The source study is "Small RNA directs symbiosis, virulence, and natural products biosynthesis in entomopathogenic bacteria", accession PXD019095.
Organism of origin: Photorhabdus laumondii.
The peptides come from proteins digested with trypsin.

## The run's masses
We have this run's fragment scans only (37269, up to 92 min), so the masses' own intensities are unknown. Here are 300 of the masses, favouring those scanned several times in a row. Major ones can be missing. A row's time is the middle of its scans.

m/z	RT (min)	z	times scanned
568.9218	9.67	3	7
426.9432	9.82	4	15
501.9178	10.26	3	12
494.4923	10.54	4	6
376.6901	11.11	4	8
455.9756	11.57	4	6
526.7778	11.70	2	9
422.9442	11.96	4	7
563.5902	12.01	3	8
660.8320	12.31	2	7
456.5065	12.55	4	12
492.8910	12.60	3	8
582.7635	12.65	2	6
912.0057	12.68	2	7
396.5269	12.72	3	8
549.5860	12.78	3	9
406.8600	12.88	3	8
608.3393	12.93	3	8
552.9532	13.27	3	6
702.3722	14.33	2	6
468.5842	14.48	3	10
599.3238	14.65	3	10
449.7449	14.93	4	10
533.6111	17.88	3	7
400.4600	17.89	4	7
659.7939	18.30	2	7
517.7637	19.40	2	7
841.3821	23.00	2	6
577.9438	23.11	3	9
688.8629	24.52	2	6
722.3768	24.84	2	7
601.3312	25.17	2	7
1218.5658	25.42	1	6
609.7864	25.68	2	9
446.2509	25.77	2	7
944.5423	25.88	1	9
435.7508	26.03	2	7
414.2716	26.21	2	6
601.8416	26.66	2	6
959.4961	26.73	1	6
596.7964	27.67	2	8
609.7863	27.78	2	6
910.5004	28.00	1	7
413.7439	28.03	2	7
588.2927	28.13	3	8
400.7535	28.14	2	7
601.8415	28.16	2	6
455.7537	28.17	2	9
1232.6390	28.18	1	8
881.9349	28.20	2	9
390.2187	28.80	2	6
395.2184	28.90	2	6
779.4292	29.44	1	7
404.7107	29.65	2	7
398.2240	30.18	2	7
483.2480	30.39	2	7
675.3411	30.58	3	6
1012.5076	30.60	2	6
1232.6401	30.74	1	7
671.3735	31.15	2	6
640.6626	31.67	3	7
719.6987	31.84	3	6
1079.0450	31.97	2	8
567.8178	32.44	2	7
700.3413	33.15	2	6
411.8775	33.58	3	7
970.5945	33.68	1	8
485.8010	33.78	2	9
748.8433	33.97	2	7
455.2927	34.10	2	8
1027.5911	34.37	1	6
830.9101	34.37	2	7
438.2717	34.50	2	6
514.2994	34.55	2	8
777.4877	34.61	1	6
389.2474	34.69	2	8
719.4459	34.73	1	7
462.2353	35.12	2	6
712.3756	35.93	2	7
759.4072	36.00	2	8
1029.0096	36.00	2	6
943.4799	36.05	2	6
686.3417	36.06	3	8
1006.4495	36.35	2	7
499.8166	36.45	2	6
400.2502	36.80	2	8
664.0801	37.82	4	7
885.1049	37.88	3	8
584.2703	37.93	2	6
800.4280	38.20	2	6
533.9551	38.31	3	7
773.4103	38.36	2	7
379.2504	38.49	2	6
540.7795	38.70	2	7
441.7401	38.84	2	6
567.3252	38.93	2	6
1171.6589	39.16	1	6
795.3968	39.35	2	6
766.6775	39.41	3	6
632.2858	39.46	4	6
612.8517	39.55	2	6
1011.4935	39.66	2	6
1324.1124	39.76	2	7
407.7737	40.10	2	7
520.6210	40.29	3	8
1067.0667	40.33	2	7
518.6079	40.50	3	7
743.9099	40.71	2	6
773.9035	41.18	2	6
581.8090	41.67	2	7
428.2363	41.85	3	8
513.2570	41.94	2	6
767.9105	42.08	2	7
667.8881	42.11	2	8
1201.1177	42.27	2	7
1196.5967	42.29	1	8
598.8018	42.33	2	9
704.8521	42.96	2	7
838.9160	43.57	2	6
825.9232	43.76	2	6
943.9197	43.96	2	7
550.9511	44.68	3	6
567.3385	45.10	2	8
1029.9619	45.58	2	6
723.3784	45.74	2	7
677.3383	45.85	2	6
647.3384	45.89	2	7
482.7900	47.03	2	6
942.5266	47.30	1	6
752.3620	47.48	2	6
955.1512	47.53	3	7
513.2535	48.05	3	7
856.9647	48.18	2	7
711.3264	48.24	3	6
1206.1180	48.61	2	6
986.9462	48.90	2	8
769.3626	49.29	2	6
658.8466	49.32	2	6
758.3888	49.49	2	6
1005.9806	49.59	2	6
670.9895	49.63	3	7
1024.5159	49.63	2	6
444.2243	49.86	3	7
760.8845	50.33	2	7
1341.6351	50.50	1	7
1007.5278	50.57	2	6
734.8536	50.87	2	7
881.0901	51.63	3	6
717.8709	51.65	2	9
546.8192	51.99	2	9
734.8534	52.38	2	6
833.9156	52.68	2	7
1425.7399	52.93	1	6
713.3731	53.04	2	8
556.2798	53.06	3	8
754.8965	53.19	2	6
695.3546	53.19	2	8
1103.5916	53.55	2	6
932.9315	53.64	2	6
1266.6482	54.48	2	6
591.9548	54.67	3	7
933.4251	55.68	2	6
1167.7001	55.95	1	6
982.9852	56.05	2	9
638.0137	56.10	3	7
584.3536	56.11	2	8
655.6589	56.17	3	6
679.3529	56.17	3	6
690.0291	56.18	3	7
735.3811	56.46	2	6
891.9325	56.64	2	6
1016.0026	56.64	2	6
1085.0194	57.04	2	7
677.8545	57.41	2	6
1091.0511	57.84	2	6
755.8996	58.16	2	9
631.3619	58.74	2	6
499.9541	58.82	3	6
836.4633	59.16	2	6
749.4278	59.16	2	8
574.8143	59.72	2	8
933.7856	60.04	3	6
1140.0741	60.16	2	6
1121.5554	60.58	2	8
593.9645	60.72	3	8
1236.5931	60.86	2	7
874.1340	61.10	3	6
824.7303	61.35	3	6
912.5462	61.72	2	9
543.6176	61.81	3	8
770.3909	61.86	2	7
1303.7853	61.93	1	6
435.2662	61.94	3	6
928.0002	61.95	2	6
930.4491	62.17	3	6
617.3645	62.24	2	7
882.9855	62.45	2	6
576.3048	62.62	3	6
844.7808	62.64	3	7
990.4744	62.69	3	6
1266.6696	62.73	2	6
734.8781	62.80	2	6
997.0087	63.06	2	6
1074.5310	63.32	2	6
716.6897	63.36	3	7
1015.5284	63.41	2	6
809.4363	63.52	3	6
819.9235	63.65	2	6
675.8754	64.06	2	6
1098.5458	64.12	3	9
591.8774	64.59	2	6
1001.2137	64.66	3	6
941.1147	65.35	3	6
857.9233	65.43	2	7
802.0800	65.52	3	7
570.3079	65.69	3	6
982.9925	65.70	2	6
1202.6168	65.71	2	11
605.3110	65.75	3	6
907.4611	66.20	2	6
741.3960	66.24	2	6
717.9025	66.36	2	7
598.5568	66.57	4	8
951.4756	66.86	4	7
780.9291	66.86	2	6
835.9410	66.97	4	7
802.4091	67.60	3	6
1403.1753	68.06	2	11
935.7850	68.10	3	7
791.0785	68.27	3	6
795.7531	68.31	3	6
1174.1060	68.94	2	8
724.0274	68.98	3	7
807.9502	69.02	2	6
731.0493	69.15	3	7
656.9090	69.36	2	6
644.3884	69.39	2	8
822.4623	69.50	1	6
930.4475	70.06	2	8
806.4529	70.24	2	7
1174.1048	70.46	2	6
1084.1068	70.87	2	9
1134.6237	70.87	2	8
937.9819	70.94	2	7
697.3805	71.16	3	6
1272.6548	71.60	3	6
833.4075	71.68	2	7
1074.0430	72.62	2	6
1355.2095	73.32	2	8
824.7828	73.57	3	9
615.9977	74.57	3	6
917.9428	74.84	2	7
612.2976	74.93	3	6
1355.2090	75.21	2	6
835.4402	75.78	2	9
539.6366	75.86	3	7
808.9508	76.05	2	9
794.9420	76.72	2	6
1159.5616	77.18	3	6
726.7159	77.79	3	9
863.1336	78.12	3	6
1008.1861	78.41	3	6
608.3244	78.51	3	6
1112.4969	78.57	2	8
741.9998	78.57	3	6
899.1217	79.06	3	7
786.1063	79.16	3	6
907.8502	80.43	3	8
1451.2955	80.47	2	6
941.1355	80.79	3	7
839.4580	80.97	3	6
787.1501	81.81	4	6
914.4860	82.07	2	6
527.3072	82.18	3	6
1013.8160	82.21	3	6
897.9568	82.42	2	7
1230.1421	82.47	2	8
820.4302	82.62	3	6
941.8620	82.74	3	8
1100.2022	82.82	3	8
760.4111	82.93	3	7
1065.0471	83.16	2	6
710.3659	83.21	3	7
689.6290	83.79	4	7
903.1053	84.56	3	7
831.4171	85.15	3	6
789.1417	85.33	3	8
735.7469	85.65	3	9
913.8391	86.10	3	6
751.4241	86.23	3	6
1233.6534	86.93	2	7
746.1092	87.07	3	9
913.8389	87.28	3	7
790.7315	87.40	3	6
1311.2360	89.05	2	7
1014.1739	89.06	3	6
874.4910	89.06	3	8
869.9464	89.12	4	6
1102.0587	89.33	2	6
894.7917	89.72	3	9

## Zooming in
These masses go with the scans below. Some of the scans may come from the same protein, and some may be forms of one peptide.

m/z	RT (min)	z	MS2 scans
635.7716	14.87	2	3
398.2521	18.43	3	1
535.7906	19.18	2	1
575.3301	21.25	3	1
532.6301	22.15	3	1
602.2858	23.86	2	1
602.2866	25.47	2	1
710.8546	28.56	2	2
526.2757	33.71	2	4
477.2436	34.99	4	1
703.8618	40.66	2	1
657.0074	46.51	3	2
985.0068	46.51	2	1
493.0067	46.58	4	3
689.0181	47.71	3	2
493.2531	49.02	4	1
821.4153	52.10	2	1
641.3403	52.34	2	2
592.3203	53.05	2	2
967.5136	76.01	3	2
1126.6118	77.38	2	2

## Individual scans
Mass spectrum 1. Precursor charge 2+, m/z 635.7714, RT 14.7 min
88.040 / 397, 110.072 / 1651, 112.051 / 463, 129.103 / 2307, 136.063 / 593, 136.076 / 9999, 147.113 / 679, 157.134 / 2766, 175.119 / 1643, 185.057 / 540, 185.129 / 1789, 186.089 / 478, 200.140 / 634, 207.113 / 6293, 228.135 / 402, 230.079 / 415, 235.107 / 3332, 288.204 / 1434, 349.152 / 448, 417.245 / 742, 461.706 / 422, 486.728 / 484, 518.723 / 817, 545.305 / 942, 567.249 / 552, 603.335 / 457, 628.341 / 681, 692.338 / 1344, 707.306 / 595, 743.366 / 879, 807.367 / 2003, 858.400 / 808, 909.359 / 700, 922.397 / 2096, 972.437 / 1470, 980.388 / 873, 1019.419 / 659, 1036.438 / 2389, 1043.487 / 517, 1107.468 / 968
Fragment assignments: -
Sequence: unidentified

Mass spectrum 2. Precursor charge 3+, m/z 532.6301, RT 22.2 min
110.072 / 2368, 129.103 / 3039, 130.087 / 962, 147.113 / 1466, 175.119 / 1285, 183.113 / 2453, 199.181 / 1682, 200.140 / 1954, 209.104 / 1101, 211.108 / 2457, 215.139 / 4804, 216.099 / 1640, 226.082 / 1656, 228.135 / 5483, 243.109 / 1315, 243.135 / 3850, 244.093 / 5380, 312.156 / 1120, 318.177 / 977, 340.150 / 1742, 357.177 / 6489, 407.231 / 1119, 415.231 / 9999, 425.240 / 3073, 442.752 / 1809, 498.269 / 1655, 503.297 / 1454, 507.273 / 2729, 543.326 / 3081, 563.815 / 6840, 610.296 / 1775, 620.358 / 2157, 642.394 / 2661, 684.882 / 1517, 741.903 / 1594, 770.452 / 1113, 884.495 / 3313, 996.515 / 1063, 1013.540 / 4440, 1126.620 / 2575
Fragment assignments:
| m/z | ion |
|---|---|
| 147.113 | y1 +K |
| 318.177 | y3 +GN |
| 415.231 | y4 +P |
| 543.326 | y5 +K |
| 642.394 | y6 +V |
| 770.452 | y7 +Q |
| 884.495 | y8 +N |
| 442.752 | y8(2+) |
| 1013.540 | y9 +E |
| 507.273 | y9(2+) |
| 1126.620 | y10 +I |
| 563.815 | y10(2+) |
| 620.358 | y11(2+) +I |
| 684.882 | y12(2+) +E |
| 741.903 | y13(2+) +N |
| 228.135 | b2 +IN |
| 357.177 | b3 +E |
| 129.103 | y1-18 |
| 130.087 | y1-17 |
| 996.515 | y9-17 |
| 498.269 | y9-18(2+) |
| 211.108 | b2-17 |
| 340.150 | b3-17 |
| 200.140 | a2 |
| 215.139 | int(EI-28) |
| 216.099 | int(NE-28) |
| 226.082 | int(NE-18) |
| 243.109 | int(NQ) |
| 243.135 | int(EI) |
| 244.093 | int(NE) |
Sequence: INEIIENQVKPGNK, 99%
Source protein: DUF1460 domain-containing protein (GPY51_16260, A0A6L9JU49)

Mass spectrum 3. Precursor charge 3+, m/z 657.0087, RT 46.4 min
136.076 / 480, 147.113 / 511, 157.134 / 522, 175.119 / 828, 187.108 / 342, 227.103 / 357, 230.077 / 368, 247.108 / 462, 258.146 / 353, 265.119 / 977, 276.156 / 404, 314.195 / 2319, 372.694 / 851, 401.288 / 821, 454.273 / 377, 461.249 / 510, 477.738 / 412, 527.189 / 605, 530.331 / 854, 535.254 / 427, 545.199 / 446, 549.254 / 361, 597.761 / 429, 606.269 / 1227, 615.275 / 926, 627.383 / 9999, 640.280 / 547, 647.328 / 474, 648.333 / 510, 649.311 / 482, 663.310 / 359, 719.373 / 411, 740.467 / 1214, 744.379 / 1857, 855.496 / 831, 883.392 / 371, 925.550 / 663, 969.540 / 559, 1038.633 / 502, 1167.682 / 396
Fragment assignments:
| m/z | ion |
|---|---|
| 175.119 | y1 +R |
| 401.288 | y3 +LL |
| 530.331 | y4 +E |
| 627.383 | y5 +P |
| 314.195 | y5(2+) |
| 740.467 | y6 +L |
| 855.496 | y7 +D |
| 969.540 | y8 +N |
| 545.199 | b4 |
| 615.275 | b10(2+) |
| 527.189 | b4-18 |
| 640.280 | b5-18 |
| 883.392 | b7-18 |
| 549.254 | b9-17(2+) |
| 606.269 | b10-18(2+) |
| 663.310 | b11-17(2+) |
| 265.119 | a2 |
| 227.103 | int(PE) |
| 230.077 | int(ND) |
| 136.076 | Y immonium |
Sequence: EYDHIKDVNDLPELLR, 99%
Source protein: Inorganic pyrophosphatase (ppa, A0A6L9JM01)

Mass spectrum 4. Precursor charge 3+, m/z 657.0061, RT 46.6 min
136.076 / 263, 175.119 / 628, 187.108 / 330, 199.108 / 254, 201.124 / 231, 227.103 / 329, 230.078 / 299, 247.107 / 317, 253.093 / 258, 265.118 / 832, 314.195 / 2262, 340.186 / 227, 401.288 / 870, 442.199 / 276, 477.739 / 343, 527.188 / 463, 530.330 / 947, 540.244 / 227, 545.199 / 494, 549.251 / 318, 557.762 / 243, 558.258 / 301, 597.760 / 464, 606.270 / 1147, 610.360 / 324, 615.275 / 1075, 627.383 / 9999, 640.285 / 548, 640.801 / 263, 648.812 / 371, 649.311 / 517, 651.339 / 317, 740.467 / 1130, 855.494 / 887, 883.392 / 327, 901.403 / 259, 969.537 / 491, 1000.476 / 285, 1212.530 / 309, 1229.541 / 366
The same precursor as scan 3 and at about the same time. The peaks in common include that scan's y1, y3, y4, y5, y5(2+), y6, y7 and y8.
Fragment assignments:
| m/z | ion |
|---|---|
| 175.119 | y1 +R |
| 401.288 | y3 +LL |
| 530.330 | y4 +E |
| 627.383 | y5 +P |
| 314.195 | y5(2+) |
| 740.467 | y6 +L |
| 855.494 | y7 +D |
| 969.537 | y8 +N |
| 545.199 | b4 |
| 901.403 | b7 +IKD |
| 1000.476 | b8 +V |
| 557.762 | b9(2+) +N |
| 1229.541 | b10 +D |
| 615.275 | b10(2+) |
| 610.360 | y5-17 |
| 527.188 | b4-18 |
| 883.392 | b7-18 |
| 442.199 | b7-18(2+) |
| 549.251 | b9-17(2+) |
| 606.270 | b10-18(2+) |
| 265.118 | a2 |
| 199.108 | int(PE-28) |
| 227.103 | int(PE) |
| 230.078 | int(ND) |
| 253.093 | int(DH) |
| 340.186 | int(LPE) |
| 136.076 | Y immonium |
| 558.258 | b9(2+) 13C |
Sequence: EYDHIKDVNDLPELLR, 99%
Source protein: Inorganic pyrophosphatase (ppa, A0A6L9JM01)

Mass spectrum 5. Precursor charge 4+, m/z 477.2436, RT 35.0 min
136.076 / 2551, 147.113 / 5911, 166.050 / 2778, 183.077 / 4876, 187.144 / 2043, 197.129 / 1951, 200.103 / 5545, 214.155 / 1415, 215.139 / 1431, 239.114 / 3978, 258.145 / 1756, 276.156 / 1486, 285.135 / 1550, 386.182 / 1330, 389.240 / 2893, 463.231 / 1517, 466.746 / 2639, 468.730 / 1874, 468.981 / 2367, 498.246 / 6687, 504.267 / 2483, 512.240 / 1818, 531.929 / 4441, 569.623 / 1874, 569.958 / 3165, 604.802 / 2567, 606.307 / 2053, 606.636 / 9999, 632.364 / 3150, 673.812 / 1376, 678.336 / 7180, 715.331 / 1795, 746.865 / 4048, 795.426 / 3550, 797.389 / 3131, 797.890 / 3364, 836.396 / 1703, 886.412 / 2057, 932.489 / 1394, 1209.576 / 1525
Fragment assignments:
| m/z | ion |
|---|---|
| 147.113 | y1 +K |
| 276.156 | y2 +E |
| 389.240 | y3 +L |
| 504.267 | y4 +D |
| 632.364 | y5 +K |
| 795.426 | y6 +Y |
| 932.489 | y7 +H |
| 466.746 | y7(2+) |
| 604.802 | y9(2+) +FE |
| 678.336 | y10(2+) +F |
| 746.865 | y11(2+) +H |
| 498.246 | y11(3+) |
| 797.389 | y12(2+) +T |
| 531.929 | y12(3+) |
| 569.623 | y13(3+) +I |
| 200.103 | b2 +AQ |
| 258.145 | y2-18 |
| 183.077 | b2-17 |
| 187.144 | int(IT-28) |
| 197.129 | int(IT-18) |
| 215.139 | int(IT) |
| 239.114 | int(TH) |
| 285.135 | int(HF) |
| 386.182 | int(THF) |
| 136.076 | Y immonium |
| 569.958 | y13(3+) 13C |
| 797.890 | y12(2+) 13C |
Sequence: AQITHFFEHYKDLEK, 99%
Source protein: Inorganic pyrophosphatase (ppa, A0A6L9JM01)

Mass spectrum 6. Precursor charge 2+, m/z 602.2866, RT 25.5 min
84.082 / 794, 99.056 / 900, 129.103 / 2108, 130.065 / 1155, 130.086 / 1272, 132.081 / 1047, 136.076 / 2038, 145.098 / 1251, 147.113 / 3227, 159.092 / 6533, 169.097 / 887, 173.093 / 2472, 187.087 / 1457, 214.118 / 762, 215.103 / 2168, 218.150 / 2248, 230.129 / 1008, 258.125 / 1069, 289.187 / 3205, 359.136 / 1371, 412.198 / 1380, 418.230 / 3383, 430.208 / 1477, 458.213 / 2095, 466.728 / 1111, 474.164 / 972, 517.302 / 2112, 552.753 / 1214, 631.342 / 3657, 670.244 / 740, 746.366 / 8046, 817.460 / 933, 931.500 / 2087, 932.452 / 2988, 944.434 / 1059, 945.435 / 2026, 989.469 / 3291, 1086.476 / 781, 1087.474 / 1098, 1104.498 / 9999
Fragment assignments:
| m/z | ion |
|---|---|
| 147.113 | y1 +K |
| 218.150 | y2 +A |
| 289.187 | y3 +A |
| 418.230 | y4 +E |
| 517.302 | y5 +V |
| 631.342 | y6 +N |
| 746.366 | y7 +D |
| 932.452 | y8 +W |
| 466.728 | y8(2+) |
| 989.469 | y9 +G |
| 1104.498 | y10 +D |
| 552.753 | y10(2+) |
| 215.103 | b2 +VD |
| 129.103 | y1-18 |
| 130.086 | y1-17 |
| 1087.474 | y10-17 |
| 670.244 | b6-17 |
| 214.118 | int(NV) |
| 359.136 | int(DGW) |
| 474.164 | int(DGWD) |
| 84.082 | K-17 immonium |
| 159.092 | W immonium |
Sequence: VDGWDNVEAAK, 99%
Source protein: Inorganic pyrophosphatase (ppa, A0A6L9JM01)

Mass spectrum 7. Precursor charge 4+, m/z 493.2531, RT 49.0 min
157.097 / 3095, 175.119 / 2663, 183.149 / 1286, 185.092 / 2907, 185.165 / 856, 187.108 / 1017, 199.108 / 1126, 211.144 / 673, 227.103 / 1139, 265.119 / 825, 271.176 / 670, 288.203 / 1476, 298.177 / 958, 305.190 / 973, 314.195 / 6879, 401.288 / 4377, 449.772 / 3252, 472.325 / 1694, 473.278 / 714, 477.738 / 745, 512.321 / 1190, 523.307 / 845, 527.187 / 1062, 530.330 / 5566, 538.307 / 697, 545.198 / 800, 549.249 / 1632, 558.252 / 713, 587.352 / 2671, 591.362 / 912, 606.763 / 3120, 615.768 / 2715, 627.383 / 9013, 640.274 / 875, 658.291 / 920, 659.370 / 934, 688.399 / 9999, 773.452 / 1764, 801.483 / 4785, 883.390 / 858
Relative to scan 3, this peptide measures about 0.98 Da heavier. Shared peaks include that scan's b4, y1, y3, y4, y5 and y5(2+). Shifted by that mass, divided by the ion's charge: scan 3's b10(2+) to 615.768.
Fragment assignments:
| m/z | ion |
|---|---|
| 175.119 | y1 +R |
| 288.203 | y2 +L |
| 401.288 | y3 +L |
| 530.330 | y4 +E |
| 627.383 | y5 +P |
| 314.195 | y5(2+) |
| 545.198 | b4 |
| 558.252 | b9(2+) |
| 615.768 | b10(2+) +D |
| 271.176 | y2-17 |
| 512.321 | y4-18 |
| 305.190 | y5-18(2+) |
| 527.187 | b4-18 |
| 640.274 | b5-18 |
| 883.390 | b7-18 |
| 549.249 | b9-18(2+) |
| 606.763 | b10-18(2+) |
| 265.119 | a2 |
| 183.149 | int(LP-28) |
| 199.108 | int(PE-28) |
| 211.144 | int(LP) |
| 227.103 | int(PE) |
Sequence: EYDHIKDVN(deam)DLPELLR, 95%
Source protein: Inorganic pyrophosphatase (ppa, A0A6L9JM01)

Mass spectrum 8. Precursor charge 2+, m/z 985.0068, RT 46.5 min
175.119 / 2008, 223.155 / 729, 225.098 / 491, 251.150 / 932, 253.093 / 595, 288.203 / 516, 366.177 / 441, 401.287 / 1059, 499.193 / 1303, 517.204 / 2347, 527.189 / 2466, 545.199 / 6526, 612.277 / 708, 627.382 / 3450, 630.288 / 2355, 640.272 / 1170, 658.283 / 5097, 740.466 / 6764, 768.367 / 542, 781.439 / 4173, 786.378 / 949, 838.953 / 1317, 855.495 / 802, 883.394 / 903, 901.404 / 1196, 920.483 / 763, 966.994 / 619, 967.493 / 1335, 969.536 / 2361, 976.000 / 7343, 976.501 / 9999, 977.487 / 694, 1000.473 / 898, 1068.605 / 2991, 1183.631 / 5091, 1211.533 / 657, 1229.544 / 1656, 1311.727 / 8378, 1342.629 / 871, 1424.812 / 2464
Same neutral mass as scan 4, in a different charge state and at about the same time. Recurring here: that scan's b8, b10, y1, y3, y5, y6, y7 and y8.
Fragment assignments:
| m/z | ion |
|---|---|
| 175.119 | y1 +R |
| 288.203 | y2 +L |
| 401.287 | y3 +L |
| 627.382 | y5 +PE |
| 740.466 | y6 +L |
| 855.495 | y7 +D |
| 969.536 | y8 +N |
| 1068.605 | y9 +V |
| 1183.631 | y10 +D |
| 1311.727 | y11 +K |
| 1424.812 | y12 +I |
| 781.439 | y13(2+) +H |
| 838.953 | y14(2+) +D |
| 920.483 | y15(2+) +Y |
| 545.199 | b4 |
| 658.283 | b5 +I |
| 786.378 | b6 +K |
| 901.404 | b7 +D |
| 1000.473 | b8 +V |
| 1229.544 | b10 +ND |
| 1342.629 | b11 +L |
| 527.189 | b4-18 |
| 640.272 | b5-18 |
| 768.367 | b6-18 |
| 883.394 | b7-18 |
| 1211.533 | b10-18 |
| 517.204 | a4 |
| 630.288 | a5 |
| 976.000 | parent-18(2+) |
| 976.501 | parent-17(2+) |
| 223.155 | int(HI-28) |
| 225.098 | int(DH-28) |
| 251.150 | int(HI) |
| 253.093 | int(DH) |
| 366.177 | int(DHI) |
Sequence: EYDHIKDVNDLPELLR, 99%
Source protein: Inorganic pyrophosphatase (ppa, A0A6L9JM01)

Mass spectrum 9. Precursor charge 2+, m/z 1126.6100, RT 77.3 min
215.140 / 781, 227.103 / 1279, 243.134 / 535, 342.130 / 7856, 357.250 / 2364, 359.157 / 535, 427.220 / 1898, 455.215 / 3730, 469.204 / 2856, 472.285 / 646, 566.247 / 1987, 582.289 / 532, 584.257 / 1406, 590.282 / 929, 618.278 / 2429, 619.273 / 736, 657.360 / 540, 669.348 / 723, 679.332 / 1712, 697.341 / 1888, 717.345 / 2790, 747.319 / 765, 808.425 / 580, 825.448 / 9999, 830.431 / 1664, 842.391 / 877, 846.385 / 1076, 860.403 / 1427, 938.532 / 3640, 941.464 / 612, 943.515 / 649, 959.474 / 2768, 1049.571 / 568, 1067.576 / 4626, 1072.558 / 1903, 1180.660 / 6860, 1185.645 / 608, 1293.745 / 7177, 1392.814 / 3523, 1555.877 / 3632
Fragment assignments:
| m/z | ion |
|---|---|
| 357.250 | y3 +PIK |
| 657.360 | y6 +NAD |
| 825.448 | y8 +PA |
| 938.532 | y9 +I |
| 1067.576 | y10 +E |
| 1180.660 | y11 +I |
| 1293.745 | y12 +I |
| 1392.814 | y13 +V |
| 1555.877 | y14 +Y |
| 243.134 | b2 +EL |
| 584.257 | b5 +PED |
| 697.341 | b6 +I |
| 860.403 | b7 +Y |
| 959.474 | b8 +V |
| 1072.558 | b9 +I |
| 1185.645 | b10 +I |
| 808.425 | y8-17 |
| 1049.571 | y10-18 |
| 566.247 | b5-18 |
| 679.332 | b6-18 |
| 842.391 | b7-18 |
| 941.464 | b8-18 |
| 215.140 | a2 |
| 669.348 | a6 |
| 227.103 | int(PE) |
| 342.130 | int(PED) |
| 455.215 | int(LPED) |
| 469.204 | int(PANAD) |
| 618.278 | int(PEDIY) |
| 717.345 | int(PEDIYV) |
| 619.273 | int(PEDIY) 13C |
Sequence: ELPEDIYVIIEIPANADPIK, 99%
Source protein: Inorganic pyrophosphatase (ppa, A0A6L9JM01)

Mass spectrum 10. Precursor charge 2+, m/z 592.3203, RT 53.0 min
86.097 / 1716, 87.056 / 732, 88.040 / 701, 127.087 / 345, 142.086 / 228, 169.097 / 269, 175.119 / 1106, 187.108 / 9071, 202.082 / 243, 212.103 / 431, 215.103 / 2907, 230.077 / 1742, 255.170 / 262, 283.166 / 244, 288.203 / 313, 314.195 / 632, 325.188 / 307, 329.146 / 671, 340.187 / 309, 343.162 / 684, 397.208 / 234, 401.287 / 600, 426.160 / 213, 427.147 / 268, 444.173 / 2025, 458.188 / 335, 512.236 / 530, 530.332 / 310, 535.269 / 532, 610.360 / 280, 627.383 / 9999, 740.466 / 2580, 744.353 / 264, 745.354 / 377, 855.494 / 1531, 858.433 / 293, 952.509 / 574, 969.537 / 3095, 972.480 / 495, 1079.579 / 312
Compared with scan 4, this peptide measures about 785.37 Da lighter. Shared peaks include that scan's y1, y3, y4, y5, y5(2+), y6, y7 and y8. Shifted by that mass: scan 4's b8 to 215.103 (b2 here), b10 to 444.173 (b4 here).
Fragment assignments:
| m/z | ion |
|---|---|
| 175.119 | y1 +R |
| 288.203 | y2 +L |
| 401.287 | y3 +L |
| 530.332 | y4 +E |
| 627.383 | y5 +P |
| 314.195 | y5(2+) |
| 740.466 | y6 +L |
| 855.494 | y7 +D |
| 969.537 | y8 +N |
| 215.103 | b2 +DV |
| 329.146 | b3 +N |
| 444.173 | b4 +D |
| 610.360 | y5-17 |
| 952.509 | y8-17 |
| 426.160 | b4-18 |
| 427.147 | b4-17 |
| 88.040 | a1 |
| 187.108 | a2 |
| 202.082 | int(ND-28) |
| 230.077 | int(ND) |
| 340.187 | int(LPE) |
| 343.162 | int(NDL) |
| 86.097 | L/I immonium |
| 87.056 | N immonium |
Sequence: DVNDLPELLR, 99%
Source protein: Inorganic pyrophosphatase (ppa, A0A6L9JM01)

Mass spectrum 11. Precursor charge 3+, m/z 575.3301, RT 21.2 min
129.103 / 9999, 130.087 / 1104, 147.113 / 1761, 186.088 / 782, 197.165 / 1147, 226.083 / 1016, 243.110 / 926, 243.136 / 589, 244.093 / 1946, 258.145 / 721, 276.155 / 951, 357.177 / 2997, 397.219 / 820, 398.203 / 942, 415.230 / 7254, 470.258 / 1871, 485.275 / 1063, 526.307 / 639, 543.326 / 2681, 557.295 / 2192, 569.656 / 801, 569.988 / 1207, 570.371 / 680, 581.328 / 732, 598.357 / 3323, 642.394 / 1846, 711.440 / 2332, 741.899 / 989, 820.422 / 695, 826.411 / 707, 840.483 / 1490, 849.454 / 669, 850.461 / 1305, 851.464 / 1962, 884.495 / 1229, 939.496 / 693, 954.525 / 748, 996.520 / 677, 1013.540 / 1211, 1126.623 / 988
Relative to scan 2, this peptide measures about 128.10 Da heavier. Shared peaks include that scan's y1, y4, y5, y6, y8, y9, y10 and y13(2+). Shifted by that mass: scan 2's b3 to 485.275 (b4 here).
Fragment assignments:
| m/z | ion |
|---|---|
| 147.113 | y1 +K |
| 415.230 | y4 +PGN |
| 543.326 | y5 +K |
| 642.394 | y6 +V |
| 884.495 | y8 +NQ |
| 1013.540 | y9 +E |
| 1126.623 | y10 +I |
| 741.899 | y13(2+) +NEI |
| 485.275 | b4 |
| 598.357 | b5 +I |
| 711.440 | b6 +I |
| 840.483 | b7 +E |
| 954.525 | b8 +N |
| 129.103 | y1-18 |
| 130.087 | y1-17 |
| 397.219 | y4-18 |
| 398.203 | y4-17 |
| 996.520 | y9-17 |
| 581.328 | b5-17 |
| 569.656 | parent-17(3+) |
| 226.083 | int(NE-18) |
| 243.110 | int(NQ) |
| 243.136 | int(EI) |
| 244.093 | int(NE) |
| 357.177 | int(INE) |
| 470.258 | int(INEI) |
| 569.988 | parent-17(3+) 13C |
Sequence: KINEIIENQVKPGNK, 99%
Source protein: DUF1460 domain-containing protein (GPY51_16260, A0A6L9JU49)

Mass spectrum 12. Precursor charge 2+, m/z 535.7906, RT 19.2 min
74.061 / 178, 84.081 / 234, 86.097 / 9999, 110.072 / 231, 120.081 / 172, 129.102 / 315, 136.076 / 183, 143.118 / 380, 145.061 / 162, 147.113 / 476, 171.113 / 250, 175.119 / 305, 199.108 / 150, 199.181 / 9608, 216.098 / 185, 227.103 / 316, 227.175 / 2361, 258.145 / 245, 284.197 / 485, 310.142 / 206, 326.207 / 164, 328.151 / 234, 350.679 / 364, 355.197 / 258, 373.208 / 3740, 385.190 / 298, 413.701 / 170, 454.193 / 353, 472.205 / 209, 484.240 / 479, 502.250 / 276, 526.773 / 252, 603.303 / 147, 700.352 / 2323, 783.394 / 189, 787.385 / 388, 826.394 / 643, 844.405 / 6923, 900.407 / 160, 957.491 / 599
Fragment assignments:
| m/z | ion |
|---|---|
| 147.113 | y1 +K |
| 373.208 | y3 +PE |
| 502.250 | y4 +E |
| 603.303 | y5 +T |
| 700.352 | y6 +P |
| 350.679 | y6(2+) |
| 787.385 | y7 +S |
| 844.405 | y8 +G |
| 957.491 | y9 +I |
| 227.175 | b2 +LI |
| 284.197 | b3 +G |
| 129.102 | y1-18 |
| 258.145 | y2-18 |
| 355.197 | y3-18 |
| 484.240 | y4-18 |
| 385.190 | y7-18(2+) |
| 826.394 | y8-18 |
| 413.701 | y8-18(2+) |
| 199.181 | a2 |
| 143.118 | int(IG-28) |
| 145.061 | int(GS) |
| 171.113 | int(IG) |
| 199.108 | int(PT) |
| 227.103 | int(EP) |
| 310.142 | int(PTE-18) |
| 328.151 | int(PTE) |
| 74.061 | T immonium |
| 84.081 | K-17 immonium |
| 86.097 | L/I immonium |
Sequence: LIGSPTEPEK, 99%
Source protein: DUF1460 domain-containing protein (GPY51_16260, A0A6L9JU49)

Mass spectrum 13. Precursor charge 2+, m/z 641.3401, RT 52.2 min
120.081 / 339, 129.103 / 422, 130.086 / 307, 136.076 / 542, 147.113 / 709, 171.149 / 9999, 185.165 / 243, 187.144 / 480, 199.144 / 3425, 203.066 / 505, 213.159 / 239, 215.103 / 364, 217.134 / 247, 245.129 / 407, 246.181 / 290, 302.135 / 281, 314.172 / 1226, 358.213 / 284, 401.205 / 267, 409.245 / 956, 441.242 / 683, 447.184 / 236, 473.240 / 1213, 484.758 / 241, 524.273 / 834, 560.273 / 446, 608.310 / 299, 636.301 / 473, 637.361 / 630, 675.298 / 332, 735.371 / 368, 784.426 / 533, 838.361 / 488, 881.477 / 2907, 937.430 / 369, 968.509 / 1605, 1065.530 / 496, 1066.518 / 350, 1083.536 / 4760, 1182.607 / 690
Fragment assignments:
| m/z | ion |
|---|---|
| 147.113 | y1 +K |
| 246.181 | y2 +V |
| 409.245 | y3 +Y |
| 524.273 | y4 +D |
| 637.361 | y5 +L |
| 784.426 | y6 +F |
| 881.477 | y7 +P |
| 441.242 | y7(2+) |
| 968.509 | y8 +S |
| 484.758 | y8(2+) |
| 1083.536 | y9 +D |
| 1182.607 | y10 +V |
| 199.144 | b2 +VV |
| 314.172 | b3 +D |
| 401.205 | b4 +S |
| 129.103 | y1-18 |
| 130.086 | y1-17 |
| 1065.530 | y9-18 |
| 1066.518 | y9-17 |
| 171.149 | a2 |
| 203.066 | int(DS) |
| 215.103 | int(VD) |
| 217.134 | int(PF-28) |
| 245.129 | int(PF) |
| 302.135 | int(VDS) |
| 358.213 | int(PFL) |
| 447.184 | int(DSPF) |
| 473.240 | int(PFLD) |
| 636.301 | int(PFLDY) |
| 735.371 | int(PFLDYV) |
| 120.081 | F immonium |
| 136.076 | Y immonium |
Sequence: VVDSPFLDYVK, 99%
Source protein: DUF1460 domain-containing protein (GPY51_16260, A0A6L9JU49)

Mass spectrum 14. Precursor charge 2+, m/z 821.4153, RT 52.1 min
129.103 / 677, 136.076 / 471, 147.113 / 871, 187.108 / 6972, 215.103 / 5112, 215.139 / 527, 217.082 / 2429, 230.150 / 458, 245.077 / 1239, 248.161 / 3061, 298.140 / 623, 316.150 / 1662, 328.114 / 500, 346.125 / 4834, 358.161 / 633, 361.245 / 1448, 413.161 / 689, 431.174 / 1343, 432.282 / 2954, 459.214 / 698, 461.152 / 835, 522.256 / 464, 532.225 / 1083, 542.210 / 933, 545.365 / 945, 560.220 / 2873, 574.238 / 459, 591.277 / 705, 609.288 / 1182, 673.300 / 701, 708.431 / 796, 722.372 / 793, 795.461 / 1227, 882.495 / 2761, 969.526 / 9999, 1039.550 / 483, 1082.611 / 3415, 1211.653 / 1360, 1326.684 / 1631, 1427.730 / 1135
Fragment assignments:
| m/z | ion |
|---|---|
| 147.113 | y1 +K |
| 248.161 | y2 +T |
| 361.245 | y3 +I |
| 432.282 | y4 +A |
| 545.365 | y5 +I |
| 708.431 | y6 +Y |
| 795.461 | y7 +S |
| 882.495 | y8 +S |
| 969.526 | y9 +S |
| 1082.611 | y10 +I |
| 1211.653 | y11 +E |
| 1326.684 | y12 +D |
| 1427.730 | y13 +T |
| 215.103 | b2 +DV |
| 316.150 | b3 +T |
| 431.174 | b4 +D |
| 560.220 | b5 +E |
| 673.300 | b6 +I |
| 129.103 | y1-18 |
| 230.150 | y2-18 |
| 298.140 | b3-18 |
| 542.210 | b5-18 |
| 187.108 | a2 |
| 532.225 | a5 |
| 215.139 | int(IT) |
| 217.082 | int(TD) |
| 245.077 | int(DE) |
| 328.114 | int(TDE-18) |
| 346.125 | int(TDE) |
| 358.161 | int(DEI) |
| 459.214 | int(TDEI) |
| 136.076 | Y immonium |
Sequence: DVTDEISSSYIAITK, 99%
Source protein: DUF1460 domain-containing protein (GPY51_16260, A0A6L9JU49)

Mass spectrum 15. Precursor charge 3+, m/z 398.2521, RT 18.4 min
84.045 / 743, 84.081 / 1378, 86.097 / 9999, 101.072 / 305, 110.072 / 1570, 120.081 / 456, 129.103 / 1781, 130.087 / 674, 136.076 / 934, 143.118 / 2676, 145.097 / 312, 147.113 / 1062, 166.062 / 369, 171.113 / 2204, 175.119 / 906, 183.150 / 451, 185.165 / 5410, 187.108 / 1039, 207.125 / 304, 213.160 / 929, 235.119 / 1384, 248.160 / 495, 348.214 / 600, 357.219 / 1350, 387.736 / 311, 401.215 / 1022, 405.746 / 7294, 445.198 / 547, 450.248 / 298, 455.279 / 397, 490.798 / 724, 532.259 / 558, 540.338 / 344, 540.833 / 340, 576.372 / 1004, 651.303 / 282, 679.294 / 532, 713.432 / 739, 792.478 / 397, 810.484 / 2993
Fragment assignments:
| m/z | ion |
|---|---|
| 147.113 | y1 +K |
| 248.160 | y2 +T |
| 576.372 | y5 +SKL |
| 713.432 | y6 +H |
| 357.219 | y6(2+) |
| 810.484 | y7 +P |
| 405.746 | y7(2+) |
| 455.279 | y8(2+) +V |
| 490.798 | y9(2+) +A |
| 540.338 | y10(2+) +V |
| 213.160 | b2 +LV |
| 129.103 | y1-18 |
| 130.087 | y1-17 |
| 348.214 | y6-18(2+) |
| 792.478 | y7-18 |
| 185.165 | a2 |
| 143.118 | int(VA-28) |
| 171.113 | int(VA) |
| 207.125 | int(PH-28) |
| 235.119 | int(PH) |
| 450.248 | int(PHSK) |
| 84.081 | K-17 immonium |
| 86.097 | L/I immonium |
| 110.072 | H immonium |
| 540.833 | y10(2+) 13C |
Sequence: LVAVPHSKLTK, 99%
Source protein: Inorganic pyrophosphatase (ppa, A0A6L9JM01)

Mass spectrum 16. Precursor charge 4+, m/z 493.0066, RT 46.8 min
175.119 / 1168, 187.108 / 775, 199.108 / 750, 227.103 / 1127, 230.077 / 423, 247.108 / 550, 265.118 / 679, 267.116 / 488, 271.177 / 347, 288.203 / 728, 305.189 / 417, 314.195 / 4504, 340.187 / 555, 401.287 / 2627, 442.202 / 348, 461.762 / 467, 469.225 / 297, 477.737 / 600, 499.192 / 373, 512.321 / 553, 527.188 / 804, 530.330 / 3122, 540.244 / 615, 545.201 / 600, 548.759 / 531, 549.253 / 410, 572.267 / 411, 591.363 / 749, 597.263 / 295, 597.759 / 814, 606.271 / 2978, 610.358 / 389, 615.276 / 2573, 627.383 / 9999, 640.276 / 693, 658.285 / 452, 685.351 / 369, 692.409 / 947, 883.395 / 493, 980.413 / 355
The same neutral mass as scan 4, at another charge and at about the same time. The peaks in common include scan 4's b4, b10(2+), y1, y3, y4, y5 and y5(2+).
Fragment assignments:
| m/z | ion |
|---|---|
| 175.119 | y1 +R |
| 288.203 | y2 +L |
| 401.287 | y3 +L |
| 530.330 | y4 +E |
| 627.383 | y5 +P |
| 314.195 | y5(2+) |
| 545.201 | b4 |
| 658.285 | b5 +I |
| 615.276 | b10(2+) |
| 271.177 | y2-17 |
| 512.321 | y4-18 |
| 610.358 | y5-17 |
| 305.189 | y5-18(2+) |
| 527.188 | b4-18 |
| 640.276 | b5-18 |
| 883.395 | b7-18 |
| 442.202 | b7-18(2+) |
| 548.759 | b9-18(2+) |
| 549.253 | b9-17(2+) |
| 606.271 | b10-18(2+) |
| 265.118 | a2 |
| 199.108 | int(PE-28) |
| 227.103 | int(PE) |
| 230.077 | int(ND) |
| 340.187 | int(LPE) |
Sequence: EYDHIKDVNDLPELLR, 99%
Source protein: Inorganic pyrophosphatase (ppa, A0A6L9JM01)

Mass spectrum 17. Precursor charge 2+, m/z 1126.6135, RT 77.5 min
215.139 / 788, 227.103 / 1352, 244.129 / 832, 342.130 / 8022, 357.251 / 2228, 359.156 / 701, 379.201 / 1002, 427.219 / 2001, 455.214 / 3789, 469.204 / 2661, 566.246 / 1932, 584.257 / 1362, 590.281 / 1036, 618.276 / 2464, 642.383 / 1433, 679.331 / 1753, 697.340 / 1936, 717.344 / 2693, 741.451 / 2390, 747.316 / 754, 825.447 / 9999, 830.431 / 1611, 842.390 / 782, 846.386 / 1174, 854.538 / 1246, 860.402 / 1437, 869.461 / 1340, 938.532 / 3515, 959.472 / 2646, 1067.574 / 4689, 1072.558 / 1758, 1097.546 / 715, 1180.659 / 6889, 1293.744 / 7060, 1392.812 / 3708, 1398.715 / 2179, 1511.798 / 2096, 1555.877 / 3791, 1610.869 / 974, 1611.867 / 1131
The same precursor as scan 9 and at about the same time. Recurring here: that scan's y3, y8, y9, y10, y11, y12, y13 and y14.
Fragment assignments:
| m/z | ion |
|---|---|
| 357.251 | y3 +PIK |
| 825.447 | y8 |
| 938.532 | y9 +I |
| 1067.574 | y10 +E |
| 1180.659 | y11 +I |
| 1293.744 | y12 +I |
| 1392.812 | y13 +V |
| 1555.877 | y14 +Y |
| 584.257 | b5 |
| 697.340 | b6 +I |
| 860.402 | b7 +Y |
| 959.472 | b8 +V |
| 1072.558 | b9 +I |
| 566.246 | b5-18 |
| 679.331 | b6-18 |
| 842.390 | b7-18 |
| 215.139 | a2 |
| 227.103 | int(PE) |
| 342.130 | int(PED) |
| 455.214 | int(LPED) |
| 469.204 | int(PANAD) |
| 618.276 | int(PEDIY) |
| 717.344 | int(PEDIYV) |
Sequence: ELPEDIYVIIEIPANADPIK, 90%
Source protein: Inorganic pyrophosphatase (ppa, A0A6L9JM01)

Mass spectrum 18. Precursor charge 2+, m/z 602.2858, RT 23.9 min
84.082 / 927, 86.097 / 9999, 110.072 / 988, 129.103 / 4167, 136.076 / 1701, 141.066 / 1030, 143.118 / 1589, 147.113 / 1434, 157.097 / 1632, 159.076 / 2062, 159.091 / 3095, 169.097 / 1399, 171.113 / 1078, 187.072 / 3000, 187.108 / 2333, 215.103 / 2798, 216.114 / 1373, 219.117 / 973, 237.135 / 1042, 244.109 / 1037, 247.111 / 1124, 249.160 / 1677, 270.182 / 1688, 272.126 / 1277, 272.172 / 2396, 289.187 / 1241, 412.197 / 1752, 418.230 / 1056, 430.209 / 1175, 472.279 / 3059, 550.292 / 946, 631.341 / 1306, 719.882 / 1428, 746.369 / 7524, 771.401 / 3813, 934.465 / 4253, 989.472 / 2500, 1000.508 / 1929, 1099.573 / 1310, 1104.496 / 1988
The same precursor as scan 6, but 2 min earlier. Recurring here: scan 6's b2, y1, y3, y4, y6, y7, y9 and y10.
Fragment assignments:
| m/z | ion |
|---|---|
| 147.113 | y1 +K |
| 289.187 | y3 +AA |
| 418.230 | y4 +E |
| 631.341 | y6 +NV |
| 746.369 | y7 +D |
| 989.472 | y9 +GW |
| 1104.496 | y10 +D |
| 215.103 | b2 +VD |
| 272.126 | b3 +G |
| 129.103 | y1-18 |
| 187.108 | a2 |
| 84.082 | K-17 immonium |
| 159.091 | W immonium |
Sequence: VDGWDNVEAAK, 99%
Source protein: Inorganic pyrophosphatase (ppa, A0A6L9JM01)

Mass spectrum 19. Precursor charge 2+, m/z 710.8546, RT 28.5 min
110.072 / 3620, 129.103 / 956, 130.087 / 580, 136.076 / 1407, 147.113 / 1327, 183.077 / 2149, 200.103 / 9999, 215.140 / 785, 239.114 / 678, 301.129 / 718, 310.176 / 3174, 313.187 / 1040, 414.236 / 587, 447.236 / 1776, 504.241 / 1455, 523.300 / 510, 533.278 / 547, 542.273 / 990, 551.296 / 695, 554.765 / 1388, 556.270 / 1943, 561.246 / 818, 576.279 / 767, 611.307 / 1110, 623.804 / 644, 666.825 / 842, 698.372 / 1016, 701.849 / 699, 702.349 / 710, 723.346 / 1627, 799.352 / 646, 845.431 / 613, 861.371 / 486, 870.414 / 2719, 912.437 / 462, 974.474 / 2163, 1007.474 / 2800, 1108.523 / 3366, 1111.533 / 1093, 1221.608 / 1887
Against scan 5, the neutral mass is about 485.25 Da lighter. The peaks in common include scan 5's b2 and y1. Shifted by that mass, divided by the ion's charge: scan 5's y6 to 310.176 (y2 here), y7 to 447.236 (y3 here), y11(2+) to 504.241 (y7(2+) here), y12(2+) to 554.765 (y8(2+) here).
Fragment assignments:
| m/z | ion |
|---|---|
| 147.113 | y1 +K |
| 310.176 | y2 +Y |
| 447.236 | y3 +H |
| 576.279 | y4 +E |
| 723.346 | y5 +F |
| 870.414 | y6 +F |
| 1007.474 | y7 +H |
| 504.241 | y7(2+) |
| 1108.523 | y8 +T |
| 554.765 | y8(2+) |
| 1221.608 | y9 +I |
| 611.307 | y9(2+) |
| 200.103 | b2 +AQ |
| 313.187 | b3 +I |
| 414.236 | b4 +T |
| 551.296 | b5 +H |
| 845.431 | b7 +FF |
| 974.474 | b8 +E |
| 1111.533 | b9 +H |
| 556.270 | b9(2+) |
| 129.103 | y1-18 |
| 130.087 | y1-17 |
| 666.825 | y10-17(2+) |
| 183.077 | b2-17 |
| 523.300 | a5 |
| 701.849 | parent-18(2+) |
| 215.140 | int(IT) |
| 239.114 | int(TH) |
| 301.129 | int(HY) |
| 561.246 | int(HFFE) |
| 110.072 | H immonium |
| 136.076 | Y immonium |
| 702.349 | parent-18(2+) 13C |
Sequence: AQITHFFEHYK, 99%
Source protein: Inorganic pyrophosphatase (ppa, A0A6L9JM01)

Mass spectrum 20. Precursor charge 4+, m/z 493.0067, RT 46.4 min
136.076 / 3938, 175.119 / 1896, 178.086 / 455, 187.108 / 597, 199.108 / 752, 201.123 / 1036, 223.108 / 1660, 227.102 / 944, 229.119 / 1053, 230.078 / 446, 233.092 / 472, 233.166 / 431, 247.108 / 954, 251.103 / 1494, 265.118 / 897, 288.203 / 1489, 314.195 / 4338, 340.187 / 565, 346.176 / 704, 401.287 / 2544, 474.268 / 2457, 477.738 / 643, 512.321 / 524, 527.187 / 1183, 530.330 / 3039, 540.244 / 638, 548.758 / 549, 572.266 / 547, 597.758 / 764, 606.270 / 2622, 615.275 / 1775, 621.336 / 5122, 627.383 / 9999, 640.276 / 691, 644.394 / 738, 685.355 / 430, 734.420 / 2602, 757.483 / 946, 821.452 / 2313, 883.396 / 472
Same precursor as scan 16 and at about the same time. Recurring here: scan 16's b10(2+), y1, y2, y3, y4, y5 and y5(2+).
Fragment assignments:
| m/z | ion |
|---|---|
| 175.119 | y1 +R |
| 288.203 | y2 +L |
| 401.287 | y3 +L |
| 530.330 | y4 +E |
| 627.383 | y5 +P |
| 314.195 | y5(2+) |
| 615.275 | b10(2+) |
| 512.321 | y4-18 |
| 527.187 | b4-18 |
| 640.276 | b5-18 |
| 883.396 | b7-18 |
| 548.758 | b9-18(2+) |
| 606.270 | b10-18(2+) |
| 265.118 | a2 |
| 199.108 | int(PE-28) |
| 201.123 | int(DL-28) |
| 227.102 | int(PE) |
| 229.119 | int(DL) |
| 230.078 | int(ND) |
| 340.187 | int(LPE) |
| 136.076 | Y immonium |
Sequence: EYDHIKDVNDLPELLR, 90%
Source protein: Inorganic pyrophosphatase (ppa, A0A6L9JM01)

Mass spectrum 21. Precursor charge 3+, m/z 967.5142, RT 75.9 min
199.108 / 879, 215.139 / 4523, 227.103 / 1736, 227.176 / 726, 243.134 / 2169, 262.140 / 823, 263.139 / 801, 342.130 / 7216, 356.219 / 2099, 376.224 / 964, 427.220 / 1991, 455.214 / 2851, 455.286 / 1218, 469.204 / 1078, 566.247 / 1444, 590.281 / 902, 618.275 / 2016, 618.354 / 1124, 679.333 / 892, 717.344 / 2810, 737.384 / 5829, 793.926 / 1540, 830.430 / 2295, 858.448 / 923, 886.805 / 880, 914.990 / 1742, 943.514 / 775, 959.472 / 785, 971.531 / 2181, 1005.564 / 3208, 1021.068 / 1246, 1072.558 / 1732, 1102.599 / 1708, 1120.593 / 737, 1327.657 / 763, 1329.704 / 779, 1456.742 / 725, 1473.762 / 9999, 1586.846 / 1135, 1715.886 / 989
Relative to scan 17, this peptide measures about 648.31 Da heavier. Recurring here: that scan's b8 and b9. Shifted by that mass: that scan's y3 to 1005.564 (y8 here), y8 to 1473.762 (y13 here), y9 to 1586.846 (y14 here), y10 to 1715.886 (y15 here).
Fragment assignments:
| m/z | ion |
|---|---|
| 262.140 | y2 +DK |
| 1005.564 | y8 |
| 1120.593 | y9 +D |
| 1473.762 | y13 |
| 737.384 | y13(2+) |
| 1586.846 | y14 +I |
| 793.926 | y14(2+) |
| 1715.886 | y15 +E |
| 858.448 | y15(2+) |
| 914.990 | y16(2+) +I |
| 971.531 | y17(2+) +I |
| 1021.068 | y18(2+) +V |
| 1102.599 | y19(2+) +Y |
| 1329.704 | y23(2+) |
| 886.805 | y23(3+) |
| 243.134 | b2 +EL |
| 959.472 | b8 |
| 1072.558 | b9 +I |
| 1456.742 | y13-17 |
| 566.247 | b5-18 |
| 679.333 | b6-18 |
| 215.139 | a2 |
| 199.108 | int(PE-28) |
| 227.103 | int(PE) |
| 227.176 | int(II) |
| 263.139 | int(YV) |
| 342.130 | int(PED) |
| 356.219 | int(IIE) |
| 376.224 | int(IYV) |
| 455.214 | int(LPED) |
| 455.286 | int(VIIE) |
| 469.204 | int(PANAD) |
| 618.275 | int(PEDIY) |
| 717.344 | int(PEDIYV) |
Sequence: ELPEDIYVIIEIPANADPIKYEIDK, 90%
Source protein: Inorganic pyrophosphatase (ppa, A0A6L9JM01)

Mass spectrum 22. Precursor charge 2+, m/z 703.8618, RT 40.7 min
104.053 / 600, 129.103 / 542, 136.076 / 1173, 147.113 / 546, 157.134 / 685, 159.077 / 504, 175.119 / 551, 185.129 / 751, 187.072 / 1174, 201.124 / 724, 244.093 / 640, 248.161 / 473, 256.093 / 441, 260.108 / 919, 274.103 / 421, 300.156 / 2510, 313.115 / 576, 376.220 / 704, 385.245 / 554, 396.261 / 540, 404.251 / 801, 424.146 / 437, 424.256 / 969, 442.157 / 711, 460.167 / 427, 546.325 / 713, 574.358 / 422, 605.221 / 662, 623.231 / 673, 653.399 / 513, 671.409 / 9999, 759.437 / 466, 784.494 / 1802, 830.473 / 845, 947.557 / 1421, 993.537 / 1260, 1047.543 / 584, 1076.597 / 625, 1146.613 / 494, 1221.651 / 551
Fragment assignments:
| m/z | ion |
|---|---|
| 147.113 | y1 +K |
| 248.161 | y2 +T |
| 404.251 | y4 +GV |
| 574.358 | y6 +GL |
| 671.409 | y7 +P |
| 784.494 | y8 +I |
| 947.557 | y9 +Y |
| 1076.597 | y10 +E |
| 187.072 | b2 +AD |
| 244.093 | b3 +G |
| 460.167 | b5 +SE |
| 623.231 | b6 +Y |
| 129.103 | y1-18 |
| 653.399 | y7-18 |
| 1146.613 | y11-17 |
| 313.115 | b4-18 |
| 442.157 | b5-18 |
| 605.221 | b6-18 |
| 159.077 | a2 |
| 201.124 | int(VT) |
| 256.093 | int(GSE-18) |
| 274.103 | int(GSE) |
| 424.256 | int(PGLGV) |
| 136.076 | Y immonium |
Sequence: ADGSEYIPGLGVTK, 99%
Source protein: DUF1460 domain-containing protein (GPY51_16260, A0A6L9JU49)

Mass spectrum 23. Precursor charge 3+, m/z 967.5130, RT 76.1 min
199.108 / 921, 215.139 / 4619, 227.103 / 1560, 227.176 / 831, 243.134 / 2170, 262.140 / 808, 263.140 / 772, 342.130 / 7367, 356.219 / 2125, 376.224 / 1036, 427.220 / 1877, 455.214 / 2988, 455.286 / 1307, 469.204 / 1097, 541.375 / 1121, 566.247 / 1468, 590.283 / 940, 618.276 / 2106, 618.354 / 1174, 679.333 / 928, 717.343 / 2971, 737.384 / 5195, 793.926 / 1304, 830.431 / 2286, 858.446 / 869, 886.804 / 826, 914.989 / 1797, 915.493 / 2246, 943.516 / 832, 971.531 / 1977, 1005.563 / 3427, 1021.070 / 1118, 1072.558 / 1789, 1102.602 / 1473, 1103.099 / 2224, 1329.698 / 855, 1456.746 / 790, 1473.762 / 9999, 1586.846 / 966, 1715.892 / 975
Same precursor as scan 21 and at about the same time. Recurring here: scan 21's y15, y15(2+), y16(2+), y17(2+), y18(2+), y19(2+), y23(2+) and y23(3+).
Fragment assignments:
| m/z | ion |
|---|---|
| 262.140 | y2 +DK |
| 1005.563 | y8 |
| 1473.762 | y13 |
| 737.384 | y13(2+) |
| 1586.846 | y14 +I |
| 793.926 | y14(2+) |
| 1715.892 | y15 +E |
| 858.446 | y15(2+) |
| 914.989 | y16(2+) +I |
| 971.531 | y17(2+) +I |
| 1021.070 | y18(2+) +V |
| 1102.602 | y19(2+) +Y |
| 1329.698 | y23(2+) |
| 886.804 | y23(3+) |
| 243.134 | b2 +EL |
| 1072.558 | b9 |
| 1456.746 | y13-17 |
| 566.247 | b5-18 |
| 679.333 | b6-18 |
| 215.139 | a2 |
| 199.108 | int(PE-28) |
| 227.103 | int(PE) |
| 227.176 | int(II) |
| 263.140 | int(YV) |
| 342.130 | int(PED) |
| 356.219 | int(IIE) |
| 376.224 | int(IYV) |
| 455.214 | int(LPED) |
| 455.286 | int(VIIE) |
| 469.204 | int(PANAD) |
| 618.276 | int(PEDIY) |
| 717.343 | int(PEDIYV) |
| 915.493 | y16(2+) 13C |
| 1103.099 | y19(2+) 13C |
Sequence: ELPEDIYVIIEIPANADPIKYEIDK, 90%
Source protein: Inorganic pyrophosphatase (ppa, A0A6L9JM01)

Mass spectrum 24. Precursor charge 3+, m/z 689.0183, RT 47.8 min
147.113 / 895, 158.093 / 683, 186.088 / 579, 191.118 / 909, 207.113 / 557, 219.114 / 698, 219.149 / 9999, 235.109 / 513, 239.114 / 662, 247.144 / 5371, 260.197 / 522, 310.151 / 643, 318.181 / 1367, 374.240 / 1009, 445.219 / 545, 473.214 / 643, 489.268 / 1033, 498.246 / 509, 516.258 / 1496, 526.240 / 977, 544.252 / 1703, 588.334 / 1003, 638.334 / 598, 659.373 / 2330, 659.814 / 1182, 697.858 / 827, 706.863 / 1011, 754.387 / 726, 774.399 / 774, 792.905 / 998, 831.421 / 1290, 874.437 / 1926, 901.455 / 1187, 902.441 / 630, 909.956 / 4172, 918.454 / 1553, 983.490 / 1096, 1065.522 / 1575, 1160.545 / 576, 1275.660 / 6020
Fragment assignments: -
Sequence: unassigned

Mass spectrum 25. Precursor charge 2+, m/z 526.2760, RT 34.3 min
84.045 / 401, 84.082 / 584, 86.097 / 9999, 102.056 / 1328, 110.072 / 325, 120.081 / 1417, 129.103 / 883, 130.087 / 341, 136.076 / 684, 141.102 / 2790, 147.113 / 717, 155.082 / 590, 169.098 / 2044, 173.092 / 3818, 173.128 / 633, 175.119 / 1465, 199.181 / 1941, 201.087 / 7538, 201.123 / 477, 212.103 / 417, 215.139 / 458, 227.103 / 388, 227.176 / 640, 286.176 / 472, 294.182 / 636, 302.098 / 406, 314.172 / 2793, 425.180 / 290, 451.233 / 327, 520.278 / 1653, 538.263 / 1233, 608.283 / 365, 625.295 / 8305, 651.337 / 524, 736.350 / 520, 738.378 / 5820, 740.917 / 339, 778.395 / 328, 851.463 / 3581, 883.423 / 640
Fragment assignments:
| m/z | ion |
|---|---|
| 175.119 | y1 +R |
| 451.233 | y3 +FE |
| 538.263 | y4 +S |
| 625.295 | y5 +S |
| 738.378 | y6 +I |
| 851.463 | y7 +I |
| 201.087 | b2 +AE |
| 314.172 | b3 +I |
| 173.092 | a2 |
| 286.176 | a3 |
| 173.128 | int(IS-28) |
| 199.181 | int(II-28) |
| 201.123 | int(IS) |
| 227.176 | int(II) |
| 84.045 | E-18 immonium |
| 86.097 | L/I immonium |
| 102.056 | E immonium |
| 120.081 | F immonium |
Sequence: AEIISSFER, 99%
Source protein: Inorganic pyrophosphatase (ppa, A0A6L9JM01)

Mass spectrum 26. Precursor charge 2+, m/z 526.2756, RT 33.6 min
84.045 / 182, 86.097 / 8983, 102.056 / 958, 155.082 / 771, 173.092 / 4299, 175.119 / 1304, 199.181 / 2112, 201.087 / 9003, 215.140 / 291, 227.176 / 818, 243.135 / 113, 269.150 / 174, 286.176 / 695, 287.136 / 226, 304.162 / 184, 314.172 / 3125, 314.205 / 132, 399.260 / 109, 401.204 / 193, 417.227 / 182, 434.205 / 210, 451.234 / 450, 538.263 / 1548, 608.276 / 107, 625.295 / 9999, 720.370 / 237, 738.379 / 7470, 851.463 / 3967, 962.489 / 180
The same precursor as scan 25. Shared peaks include that scan's b2, b3, y1, y3, y4, y5, y6 and y7.
Fragment assignments:
| m/z | ion |
|---|---|
| 175.119 | y1 +R |
| 304.162 | y2 +E |
| 451.234 | y3 +F |
| 538.263 | y4 +S |
| 625.295 | y5 +S |
| 738.379 | y6 +I |
| 851.463 | y7 +I |
| 201.087 | b2 +AE |
| 314.172 | b3 +I |
| 287.136 | y2-17 |
| 434.205 | y3-17 |
| 720.370 | y6-18 |
| 417.227 | y7-18(2+) |
| 962.489 | y8-18 |
| 173.092 | a2 |
| 286.176 | a3 |
| 199.181 | int(II-28) |
| 215.140 | int(EI-28) |
| 227.176 | int(II) |
| 243.135 | int(EI) |
| 314.205 | int(IIS) |
| 84.045 | E-18 immonium |
| 86.097 | L/I immonium |
| 102.056 | E immonium |
Sequence: AEIISSFER, 99%
Source protein: Inorganic pyrophosphatase (ppa, A0A6L9JM01)

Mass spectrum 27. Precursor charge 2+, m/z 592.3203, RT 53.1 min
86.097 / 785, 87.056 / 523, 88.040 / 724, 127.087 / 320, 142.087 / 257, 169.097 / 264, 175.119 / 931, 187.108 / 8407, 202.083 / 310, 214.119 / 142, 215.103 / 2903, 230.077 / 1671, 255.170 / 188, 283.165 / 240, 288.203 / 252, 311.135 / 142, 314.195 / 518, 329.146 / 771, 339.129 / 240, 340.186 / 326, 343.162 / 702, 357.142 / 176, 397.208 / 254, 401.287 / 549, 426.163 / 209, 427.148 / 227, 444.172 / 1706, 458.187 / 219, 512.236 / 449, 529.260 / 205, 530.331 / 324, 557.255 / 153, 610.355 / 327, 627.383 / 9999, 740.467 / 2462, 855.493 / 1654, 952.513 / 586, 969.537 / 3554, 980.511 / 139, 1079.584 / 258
The same precursor as scan 10 and at about the same time. Recurring here: scan 10's y2, y3, y4, y5, y5(2+), y6, y7 and y8.
Fragment assignments:
| m/z | ion |
|---|---|
| 175.119 | y1 +R |
| 288.203 | y2 +L |
| 401.287 | y3 +L |
| 530.331 | y4 +E |
| 627.383 | y5 +P |
| 314.195 | y5(2+) |
| 740.467 | y6 +L |
| 855.493 | y7 +D |
| 969.537 | y8 +N |
| 215.103 | b2 +DV |
| 329.146 | b3 +N |
| 444.172 | b4 +D |
| 557.255 | b5 +L |
| 610.355 | y5-17 |
| 952.513 | y8-17 |
| 311.135 | b3-18 |
| 426.163 | b4-18 |
| 427.148 | b4-17 |
| 88.040 | a1 |
| 187.108 | a2 |
| 529.260 | a5 |
| 202.083 | int(ND-28) |
| 214.119 | int(VN) |
| 230.077 | int(ND) |
| 340.186 | int(LPE) |
| 343.162 | int(NDL) |
| 86.097 | L/I immonium |
| 87.056 | N immonium |
Sequence: DVNDLPELLR, 99%
Source protein: Inorganic pyrophosphatase (ppa, A0A6L9JM01)

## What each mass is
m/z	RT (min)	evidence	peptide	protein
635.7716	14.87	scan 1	unknown	-
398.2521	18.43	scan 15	LVAVPHSKLTK	ppa
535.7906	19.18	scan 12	LIGSPTEPEK	DUF1460 domain-containing protein (A0A6L9JU49)
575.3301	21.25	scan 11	KINEIIENQVKPGNK	DUF1460 domain-containing protein (A0A6L9JU49)
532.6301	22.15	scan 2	INEIIENQVKPGNK	DUF1460 domain-containing protein (A0A6L9JU49)
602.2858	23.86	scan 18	VDGWDNVEAAK	ppa
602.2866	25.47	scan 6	VDGWDNVEAAK	ppa
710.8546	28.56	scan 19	AQITHFFEHYK	ppa
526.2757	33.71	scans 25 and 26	AEIISSFER	ppa
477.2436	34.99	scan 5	AQITHFFEHYKDLEK	ppa
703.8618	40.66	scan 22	ADGSEYIPGLGVTK	DUF1460 domain-containing protein (A0A6L9JU49)
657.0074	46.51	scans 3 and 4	EYDHIKDVNDLPELLR	ppa
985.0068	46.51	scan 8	EYDHIKDVNDLPELLR	ppa
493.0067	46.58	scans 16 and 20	EYDHIKDVNDLPELLR	ppa
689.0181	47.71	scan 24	unknown	-
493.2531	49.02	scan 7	EYDHIKDVN(deam)DLPELLR	ppa
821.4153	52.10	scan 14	DVTDEISSSYIAITK	DUF1460 domain-containing protein (A0A6L9JU49)
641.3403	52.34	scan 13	VVDSPFLDYVK	DUF1460 domain-containing protein (A0A6L9JU49)
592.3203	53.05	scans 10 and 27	DVNDLPELLR	ppa
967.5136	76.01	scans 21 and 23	ELPEDIYVIIEIPANADPIKYEIDK	ppa
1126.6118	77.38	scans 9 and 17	ELPEDIYVIIEIPANADPIK	ppa

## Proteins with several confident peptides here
- Scans 2, 11, 12, 13, 14 and 22: 6 peptides of DUF1460 domain-containing protein (GPY51_16260, A0A6L9JU49). These scans cover residues 32-46, 70-79, 144-158, 164-177 and 240-250 of its 261 residues.
- Scans 3, 4, 5, 6, 7, 8, 9, 10, 15, 16, 17, 18, 19, 20, 21, 23, 25, 26 and 27: 9 peptides of Inorganic pyrophosphatase (ppa, A0A6L9JM01). These scans cover residues 11-35, 106-147 and 153-172 of its 176 residues.